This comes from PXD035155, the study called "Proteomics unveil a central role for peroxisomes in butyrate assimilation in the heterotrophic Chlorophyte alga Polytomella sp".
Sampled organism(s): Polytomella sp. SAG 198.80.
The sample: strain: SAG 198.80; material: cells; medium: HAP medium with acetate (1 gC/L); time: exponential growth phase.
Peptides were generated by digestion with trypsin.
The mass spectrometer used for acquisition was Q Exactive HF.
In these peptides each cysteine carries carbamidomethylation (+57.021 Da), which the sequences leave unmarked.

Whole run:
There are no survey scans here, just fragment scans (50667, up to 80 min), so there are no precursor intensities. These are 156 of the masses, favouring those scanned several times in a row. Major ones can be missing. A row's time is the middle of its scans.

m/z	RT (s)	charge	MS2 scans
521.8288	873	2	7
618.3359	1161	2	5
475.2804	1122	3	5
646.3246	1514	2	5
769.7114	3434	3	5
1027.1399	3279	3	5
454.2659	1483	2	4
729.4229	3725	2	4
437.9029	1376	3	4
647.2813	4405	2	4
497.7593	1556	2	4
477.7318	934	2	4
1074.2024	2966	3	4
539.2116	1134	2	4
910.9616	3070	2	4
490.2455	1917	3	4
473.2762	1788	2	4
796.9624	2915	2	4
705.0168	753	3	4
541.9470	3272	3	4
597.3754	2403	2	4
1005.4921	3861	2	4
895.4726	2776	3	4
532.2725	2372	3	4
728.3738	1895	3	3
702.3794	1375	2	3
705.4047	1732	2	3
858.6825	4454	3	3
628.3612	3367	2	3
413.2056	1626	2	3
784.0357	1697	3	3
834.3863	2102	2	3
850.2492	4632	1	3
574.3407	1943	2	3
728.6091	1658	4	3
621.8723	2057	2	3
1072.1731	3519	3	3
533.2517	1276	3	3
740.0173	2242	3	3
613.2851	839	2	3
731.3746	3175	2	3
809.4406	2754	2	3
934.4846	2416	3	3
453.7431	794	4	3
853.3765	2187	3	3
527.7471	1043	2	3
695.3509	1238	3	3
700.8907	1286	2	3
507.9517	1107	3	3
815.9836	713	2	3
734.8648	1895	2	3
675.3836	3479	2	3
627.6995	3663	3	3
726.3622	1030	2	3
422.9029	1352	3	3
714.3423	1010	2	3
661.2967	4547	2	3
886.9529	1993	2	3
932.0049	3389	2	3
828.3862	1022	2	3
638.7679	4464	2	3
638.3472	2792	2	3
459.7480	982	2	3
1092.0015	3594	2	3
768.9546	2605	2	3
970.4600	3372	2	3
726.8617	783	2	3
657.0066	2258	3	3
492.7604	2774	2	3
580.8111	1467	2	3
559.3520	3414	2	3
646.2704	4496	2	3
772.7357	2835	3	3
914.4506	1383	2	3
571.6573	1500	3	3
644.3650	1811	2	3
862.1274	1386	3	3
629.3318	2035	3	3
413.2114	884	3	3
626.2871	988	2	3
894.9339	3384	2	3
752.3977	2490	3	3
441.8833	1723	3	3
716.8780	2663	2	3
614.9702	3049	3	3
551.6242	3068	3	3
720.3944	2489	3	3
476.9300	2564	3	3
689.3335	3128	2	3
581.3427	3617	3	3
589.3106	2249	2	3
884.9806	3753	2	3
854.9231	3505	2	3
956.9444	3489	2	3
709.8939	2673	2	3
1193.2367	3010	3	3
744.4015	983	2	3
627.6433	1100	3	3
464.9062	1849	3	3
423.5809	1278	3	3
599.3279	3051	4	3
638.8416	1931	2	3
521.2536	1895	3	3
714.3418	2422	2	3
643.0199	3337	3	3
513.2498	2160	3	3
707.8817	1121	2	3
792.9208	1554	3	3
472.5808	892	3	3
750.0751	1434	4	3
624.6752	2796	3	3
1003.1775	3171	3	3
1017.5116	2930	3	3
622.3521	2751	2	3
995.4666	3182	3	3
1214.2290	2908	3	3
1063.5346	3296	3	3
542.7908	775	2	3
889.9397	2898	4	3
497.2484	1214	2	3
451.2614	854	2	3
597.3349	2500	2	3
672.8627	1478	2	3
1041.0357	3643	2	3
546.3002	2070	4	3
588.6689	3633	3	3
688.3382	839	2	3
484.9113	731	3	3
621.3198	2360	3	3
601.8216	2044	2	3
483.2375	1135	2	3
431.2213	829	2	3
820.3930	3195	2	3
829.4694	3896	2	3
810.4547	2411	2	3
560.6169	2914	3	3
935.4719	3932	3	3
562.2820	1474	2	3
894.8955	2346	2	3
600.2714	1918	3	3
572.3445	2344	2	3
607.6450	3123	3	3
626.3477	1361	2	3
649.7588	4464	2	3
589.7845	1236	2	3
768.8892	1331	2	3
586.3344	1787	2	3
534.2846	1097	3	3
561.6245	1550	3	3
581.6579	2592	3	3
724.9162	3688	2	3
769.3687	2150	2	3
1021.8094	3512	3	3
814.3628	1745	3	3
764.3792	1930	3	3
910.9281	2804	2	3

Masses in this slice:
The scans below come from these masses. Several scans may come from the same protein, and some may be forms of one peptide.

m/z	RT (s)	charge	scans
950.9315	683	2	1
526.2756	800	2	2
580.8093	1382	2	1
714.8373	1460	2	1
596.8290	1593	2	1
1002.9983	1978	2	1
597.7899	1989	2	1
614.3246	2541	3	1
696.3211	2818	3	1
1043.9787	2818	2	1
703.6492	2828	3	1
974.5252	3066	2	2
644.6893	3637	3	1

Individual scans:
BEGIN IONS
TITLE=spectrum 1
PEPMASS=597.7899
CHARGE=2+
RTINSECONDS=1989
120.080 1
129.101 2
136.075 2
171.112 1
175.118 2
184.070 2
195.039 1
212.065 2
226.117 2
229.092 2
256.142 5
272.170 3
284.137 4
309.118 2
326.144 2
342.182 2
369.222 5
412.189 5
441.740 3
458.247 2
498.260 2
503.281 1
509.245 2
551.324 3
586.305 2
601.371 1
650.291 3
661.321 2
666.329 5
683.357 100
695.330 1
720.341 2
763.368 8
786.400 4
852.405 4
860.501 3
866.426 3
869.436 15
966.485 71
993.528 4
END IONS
Proposed sequence: NNPWPQWPR (secure)
Protein: Glutamate synthase (PPAR00522_LOCUS19646, A0A7S0VFS1, Polytomella parva)
Fragment ions: {"175.118": "y1", "212.065": "b2-NH3", "226.117": "int. PQ", "229.092": "b2", "256.142": "int. PW-CO", "272.170": "y2", "284.137": "int. PW", "309.118": "b3-NH3", "326.144": "b3", "342.182": "y5²⁺", "458.247": "y3", "509.245": "int. PWPQ", "586.305": "y4", "666.329": "y5-NH3", "683.357": "y5", "695.330": "int. PWPQW", "852.405": "y6-NH3", "869.436": "y6", "966.485": "y7"}

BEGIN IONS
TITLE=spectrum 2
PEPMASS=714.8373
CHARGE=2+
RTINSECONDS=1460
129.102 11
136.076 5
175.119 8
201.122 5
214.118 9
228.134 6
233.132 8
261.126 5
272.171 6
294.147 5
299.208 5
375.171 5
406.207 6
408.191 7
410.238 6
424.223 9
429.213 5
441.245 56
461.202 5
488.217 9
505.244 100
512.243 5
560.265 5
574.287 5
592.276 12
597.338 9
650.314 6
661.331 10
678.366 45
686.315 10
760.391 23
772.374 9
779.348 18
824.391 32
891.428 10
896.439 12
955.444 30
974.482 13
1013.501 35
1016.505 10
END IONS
Proposed sequence: VGGLM[Oxidation]MYGVPNM[Oxidation]K (probable)
Protein: Glutamate synthase (PPAR00522_LOCUS19646, A0A7S0VFS1, Polytomella parva)
Fragment ions: {"129.102": "a2", "136.076": "Y immonium", "214.118": "b3", "228.134": "int. GGL", "294.147": "y2", "375.171": "int. GGLM[Oxidation]", "408.191": "y3", "410.238": "b5-CH4SO", "441.245": "y4-CH4SO", "488.217": "y4-NH3", "505.244": "y4", "597.338": "y6-CH4SO", "661.331": "y6", "760.391": "y7-CH4SO", "824.391": "y7", "955.444": "y8"}

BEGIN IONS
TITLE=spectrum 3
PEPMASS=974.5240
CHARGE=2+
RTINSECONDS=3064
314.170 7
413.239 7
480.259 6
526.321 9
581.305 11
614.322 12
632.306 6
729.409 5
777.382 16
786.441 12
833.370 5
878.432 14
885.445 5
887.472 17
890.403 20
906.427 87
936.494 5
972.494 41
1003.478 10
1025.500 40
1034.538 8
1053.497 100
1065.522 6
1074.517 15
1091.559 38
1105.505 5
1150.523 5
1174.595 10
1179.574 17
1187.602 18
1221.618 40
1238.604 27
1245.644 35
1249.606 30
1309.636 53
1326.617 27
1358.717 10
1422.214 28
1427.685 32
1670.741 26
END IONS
Proposed sequence: AELVLLAM[Oxidation]GFTGPEATLAK (secure)
Protein: Glutamate synthase (PPAR00522_LOCUS19646, A0A7S0VFS1, Polytomella parva)
Fragment ions: {"314.170": "b3", "413.239": "b4", "526.321": "b5", "729.409": "y7", "786.441": "y8", "887.472": "y9", "1034.538": "y10", "1091.559": "y11", "1238.604": "y12", "1245.644": "y13-CH4SO", "1309.636": "y13", "1358.717": "y14-CH4SO"}
Looks chimeric with: RVDGSVYEFPVNQTFNENQITWFK, charge 3, m/z 973.48; its peaks: y3 480.259, y4 581.305, b6 614.322, b7 777.382, b8 906.427, y7 936.494, b9 1053.497, y9 1179.574, b11 1249.606, y11 1427.685

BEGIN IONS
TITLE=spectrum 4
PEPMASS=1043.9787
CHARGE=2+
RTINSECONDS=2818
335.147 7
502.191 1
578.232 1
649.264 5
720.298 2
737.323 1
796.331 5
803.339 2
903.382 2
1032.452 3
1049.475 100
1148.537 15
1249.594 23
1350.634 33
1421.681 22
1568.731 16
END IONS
Proposed sequence: ANFGEFATTVPGVFAAGDCR (secure)
Protein: Glutamate synthase (PPAR00522_LOCUS19646, A0A7S0VFS1, Polytomella parva)
Fragment ions: {"335.147": "y2", "502.191": "b5-NH3", "578.232": "y5", "649.264": "y6", "720.298": "b7-NH3", "737.323": "b7", "796.331": "y7", "1032.452": "y10-NH3", "1049.475": "y10", "1148.537": "y11", "1249.594": "y12", "1350.634": "y13", "1421.681": "y14", "1568.731": "y15"}

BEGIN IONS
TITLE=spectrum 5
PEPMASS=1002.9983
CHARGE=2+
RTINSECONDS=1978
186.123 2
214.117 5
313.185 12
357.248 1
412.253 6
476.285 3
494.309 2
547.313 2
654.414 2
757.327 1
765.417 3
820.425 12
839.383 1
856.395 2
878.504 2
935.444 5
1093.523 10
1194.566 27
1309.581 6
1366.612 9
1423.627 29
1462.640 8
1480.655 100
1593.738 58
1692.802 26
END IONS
Proposed sequence: NVVVIGGGDTGTDCIATSLR (secure)
Protein: Glutamate synthase (PPAR00522_LOCUS19646, A0A7S0VFS1, Polytomella parva)
Fragment ions: {"186.123": "a2", "214.117": "b2", "313.185": "b3", "412.253": "b4", "476.285": "y4", "547.313": "y5", "820.425": "y7", "935.444": "y8", "1093.523": "y10", "1194.566": "y11", "1309.581": "y12", "1366.612": "y13", "1423.627": "y14", "1462.640": "y15-H2O", "1480.655": "y15", "1593.738": "y16", "1692.802": "y17"}

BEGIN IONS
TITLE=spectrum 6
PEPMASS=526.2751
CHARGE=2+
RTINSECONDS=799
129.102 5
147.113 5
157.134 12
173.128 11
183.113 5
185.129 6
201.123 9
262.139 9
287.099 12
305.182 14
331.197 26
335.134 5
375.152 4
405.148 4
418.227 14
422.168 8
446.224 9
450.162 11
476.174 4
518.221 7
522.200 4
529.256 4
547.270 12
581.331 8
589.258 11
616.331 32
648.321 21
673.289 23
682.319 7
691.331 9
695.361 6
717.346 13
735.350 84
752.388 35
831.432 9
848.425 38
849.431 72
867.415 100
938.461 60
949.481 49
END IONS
Proposed sequence: LADGNYISAK (secure)
Protein: Glutamate synthase (PPAR00522_LOCUS19646, A0A7S0VFS1, Polytomella parva)
Fragment ions: {"129.102": "y1-H2O", "147.113": "y1", "157.134": "a2", "185.129": "b2", "201.123": "y2-NH3", "287.099": "int. DGN", "305.182": "y3", "335.134": "int. GNY", "450.162": "int. DGNY", "581.331": "y5", "695.361": "y6", "752.388": "y7", "867.415": "y8", "938.461": "y9"}
Looks chimeric with: VTLSTEGVDK, charge 2, m/z 524.78; its peaks: y2 262.139, y4 418.227, y5 547.270, y6 648.321, y7 735.350, y9 949.481

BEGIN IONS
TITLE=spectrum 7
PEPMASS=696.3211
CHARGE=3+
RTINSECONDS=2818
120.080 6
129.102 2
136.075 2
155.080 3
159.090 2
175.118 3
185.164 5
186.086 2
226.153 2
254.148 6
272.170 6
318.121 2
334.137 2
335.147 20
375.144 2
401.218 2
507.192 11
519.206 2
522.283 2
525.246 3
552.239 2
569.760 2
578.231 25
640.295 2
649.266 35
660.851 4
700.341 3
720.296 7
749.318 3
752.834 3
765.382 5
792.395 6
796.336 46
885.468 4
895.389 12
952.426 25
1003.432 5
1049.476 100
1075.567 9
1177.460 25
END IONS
The same neutral mass as scan 4, in a different charge state and at about the same time. Shared peaks include that scan's y2, y5, y6, y7 and y10.
Proposed sequence: ANFGEFATTVPGVFAAGDCR (probable)
Protein: Glutamate synthase (PPAR00522_LOCUS19646, A0A7S0VFS1, Polytomella parva)
Fragment ions: {"120.080": "F immonium", "155.080": "int. PG", "175.118": "y1", "186.086": "b2", "254.148": "int. VPG", "318.121": "y2-NH3", "334.137": "int. FGE", "335.147": "y2", "401.218": "int. PGVF", "507.192": "y4", "525.246": "y10²⁺", "578.231": "y5", "649.266": "y6", "720.296": "b7-NH3", "796.336": "y7", "952.426": "y9", "1049.476": "y10"}

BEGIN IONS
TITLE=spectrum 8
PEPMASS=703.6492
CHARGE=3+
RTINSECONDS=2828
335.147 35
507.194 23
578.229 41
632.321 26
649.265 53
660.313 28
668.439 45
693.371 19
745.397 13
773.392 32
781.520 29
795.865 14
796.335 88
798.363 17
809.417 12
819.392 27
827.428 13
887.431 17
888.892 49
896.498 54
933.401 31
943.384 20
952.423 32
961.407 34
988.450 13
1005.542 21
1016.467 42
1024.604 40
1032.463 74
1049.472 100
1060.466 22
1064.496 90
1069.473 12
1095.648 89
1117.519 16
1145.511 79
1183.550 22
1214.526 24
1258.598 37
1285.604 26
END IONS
Relative to scan 4, this peptide measures about 21.98 Da heavier. Shared peaks include that scan's y2, y5, y6, y7 and y10.
Proposed sequence: ANFGEFATTVPGVFAAGDCR with a sodium ion in place of a proton (+21.982 Da); the site is not settled (probable)
Protein: Glutamate synthase (PPAR00522_LOCUS19646, A0A7S0VFS1, Polytomella parva)
Fragment ions: {"335.147": "y2", "507.194": "y4", "578.229": "y5", "649.265": "y6", "796.335": "y7", "888.892": "y17²⁺", "933.401": "a9", "943.384": "b9-H2O", "952.423": "y9", "961.407": "b9", "1032.463": "y10-NH3", "1049.472": "y10", "1060.466": "b10", "1214.526": "b12"}

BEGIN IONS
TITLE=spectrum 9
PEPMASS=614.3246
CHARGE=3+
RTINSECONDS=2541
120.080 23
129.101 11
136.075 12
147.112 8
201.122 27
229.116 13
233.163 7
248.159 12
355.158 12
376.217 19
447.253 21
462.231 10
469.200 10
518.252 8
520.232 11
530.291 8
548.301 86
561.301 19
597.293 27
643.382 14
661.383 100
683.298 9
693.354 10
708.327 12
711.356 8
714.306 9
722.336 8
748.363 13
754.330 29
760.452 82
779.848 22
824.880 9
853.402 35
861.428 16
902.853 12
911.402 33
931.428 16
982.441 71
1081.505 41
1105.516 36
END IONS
Proposed sequence: DIYEKFDAVVLTAGATK (secure)
Protein: Glutamate synthase (PPAR00522_LOCUS19646, A0A7S0VFS1, Polytomella parva)
Fragment ions: {"120.080": "F immonium", "129.101": "y1-H2O", "136.075": "Y immonium", "147.112": "y1", "201.122": "a2", "229.116": "b2", "248.159": "y2", "376.217": "y4", "447.253": "y5", "462.231": "int. KFDA", "520.232": "int. EKFD", "530.291": "y6-H2O", "548.301": "y6", "661.383": "y7", "760.452": "y8", "911.402": "b7", "982.441": "b8", "1081.505": "b9"}

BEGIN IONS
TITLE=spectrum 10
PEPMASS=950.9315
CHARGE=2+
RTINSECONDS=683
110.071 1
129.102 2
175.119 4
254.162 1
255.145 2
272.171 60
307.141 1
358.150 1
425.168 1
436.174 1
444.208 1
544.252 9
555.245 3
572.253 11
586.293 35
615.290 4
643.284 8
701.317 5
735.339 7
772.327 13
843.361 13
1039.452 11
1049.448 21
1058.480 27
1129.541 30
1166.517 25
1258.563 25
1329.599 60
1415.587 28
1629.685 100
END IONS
Proposed sequence: VDYGHAEASHVYGQDPR (secure)
Protein: Glutamate synthase (PPAR00522_LOCUS19646, A0A7S0VFS1, Polytomella parva)
Fragment ions: {"110.071": "H immonium", "175.119": "y1", "254.162": "y2-H2O", "255.145": "y2-NH3", "272.171": "y2", "358.150": "int. YGH", "544.252": "a5", "555.245": "y5-NH3", "572.253": "b5", "615.290": "a6", "643.284": "b6", "735.339": "y6", "772.327": "b7", "843.361": "b8", "1049.448": "b10-H2O", "1058.480": "y9", "1129.541": "y10", "1166.517": "b11", "1258.563": "y11", "1329.599": "b12", "1629.685": "b15"}

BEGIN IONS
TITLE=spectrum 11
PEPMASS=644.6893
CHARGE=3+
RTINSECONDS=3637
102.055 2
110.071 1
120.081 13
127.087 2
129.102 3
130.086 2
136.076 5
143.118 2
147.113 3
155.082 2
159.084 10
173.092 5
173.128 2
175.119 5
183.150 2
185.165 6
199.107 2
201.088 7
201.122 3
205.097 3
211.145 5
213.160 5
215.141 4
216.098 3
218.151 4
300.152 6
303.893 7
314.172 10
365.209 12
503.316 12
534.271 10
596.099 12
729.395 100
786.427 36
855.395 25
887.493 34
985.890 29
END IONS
Proposed sequence: AELVLLAMGFTGPEATLAK (probable)
Protein: Glutamate synthase (PPAR00522_LOCUS19646, A0A7S0VFS1, Polytomella parva)
Fragment ions: {"102.055": "E immonium", "120.081": "F immonium", "129.102": "y1-H2O", "130.086": "y1-NH3", "147.113": "y1", "173.092": "a2", "201.088": "b2", "201.122": "y2-NH3", "218.151": "y2", "314.172": "b3", "365.209": "y7²⁺", "503.316": "y5", "786.427": "y8", "887.493": "y9"}

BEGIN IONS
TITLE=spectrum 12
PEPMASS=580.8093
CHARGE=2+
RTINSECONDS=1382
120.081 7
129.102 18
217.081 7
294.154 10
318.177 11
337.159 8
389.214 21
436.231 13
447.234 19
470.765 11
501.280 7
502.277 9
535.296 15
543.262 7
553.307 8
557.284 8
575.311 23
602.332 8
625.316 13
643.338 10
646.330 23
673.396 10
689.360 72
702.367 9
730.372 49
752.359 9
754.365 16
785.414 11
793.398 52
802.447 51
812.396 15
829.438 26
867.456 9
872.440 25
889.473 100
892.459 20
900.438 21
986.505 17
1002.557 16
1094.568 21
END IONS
Proposed sequence: no peptide assigned

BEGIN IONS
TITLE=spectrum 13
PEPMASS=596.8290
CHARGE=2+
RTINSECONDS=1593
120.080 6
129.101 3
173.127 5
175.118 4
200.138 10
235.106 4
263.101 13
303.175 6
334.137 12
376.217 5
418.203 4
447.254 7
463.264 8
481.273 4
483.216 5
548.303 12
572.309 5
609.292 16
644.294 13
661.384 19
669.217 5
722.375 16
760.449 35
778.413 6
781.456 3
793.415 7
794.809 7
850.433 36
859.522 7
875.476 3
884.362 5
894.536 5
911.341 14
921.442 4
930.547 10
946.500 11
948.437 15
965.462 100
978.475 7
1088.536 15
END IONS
Relative to scan 9, the neutral mass is about 648.31 Da lighter. Recurring here: that scan's y4, y5, y6, y7 and y8. Shifted by that mass: scan 9's b7 to 263.101 (b2 here), b8 to 334.137 (b3 here).
Proposed sequence: FDAVVLTAGATK (secure)
Protein: Glutamate synthase (PPAR00522_LOCUS19646, A0A7S0VFS1, Polytomella parva)
Fragment ions: {"120.080": "F immonium", "129.101": "y1-H2O", "235.106": "a2", "263.101": "b2", "334.137": "b3", "376.217": "y4", "447.254": "y5", "548.303": "y6", "661.384": "y7", "760.449": "y8", "859.522": "y9", "930.547": "y10"}

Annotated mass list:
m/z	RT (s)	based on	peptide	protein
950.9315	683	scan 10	VDYGHAEASHVYGQDPR	Glutamate synthase (A0A7S0VFS1)
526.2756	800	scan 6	LADGNYISAK	Glutamate synthase (A0A7S0VFS1)
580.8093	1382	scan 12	unknown	-
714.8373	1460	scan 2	VGGLM[Oxidation]MYGVPNM[Oxidation]K	Glutamate synthase (A0A7S0VFS1)
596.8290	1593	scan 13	FDAVVLTAGATK	Glutamate synthase (A0A7S0VFS1)
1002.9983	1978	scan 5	NVVVIGGGDTGTDCIATSLR	Glutamate synthase (A0A7S0VFS1)
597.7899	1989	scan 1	NNPWPQWPR	Glutamate synthase (A0A7S0VFS1)
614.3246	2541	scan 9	DIYEKFDAVVLTAGATK	Glutamate synthase (A0A7S0VFS1)
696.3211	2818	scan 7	ANFGEFATTVPGVFAAGDCR	Glutamate synthase (A0A7S0VFS1)
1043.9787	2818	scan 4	ANFGEFATTVPGVFAAGDCR	Glutamate synthase (A0A7S0VFS1)
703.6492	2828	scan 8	ANFGEFATTVPGVFAAGDCR + a sodium ion in place of a proton (+21.982 Da) (site open)	Glutamate synthase (A0A7S0VFS1)
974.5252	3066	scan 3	AELVLLAM[Oxidation]GFTGPEATLAK	Glutamate synthase (A0A7S0VFS1)
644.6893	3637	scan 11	AELVLLAMGFTGPEATLAK	Glutamate synthase (A0A7S0VFS1)

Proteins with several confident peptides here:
- Scans 1, 2, 3, 4, 5, 6, 7, 8, 9, 10, 11 and 13: 9 peptides of Glutamate synthase (PPAR00522_LOCUS19646, A0A7S0VFS1, Polytomella parva). These scans cover residues 220-232, 267-283, 316-325, 328-347, 369-377, 381-397, 447-465 and 479-498 of its 538 residues.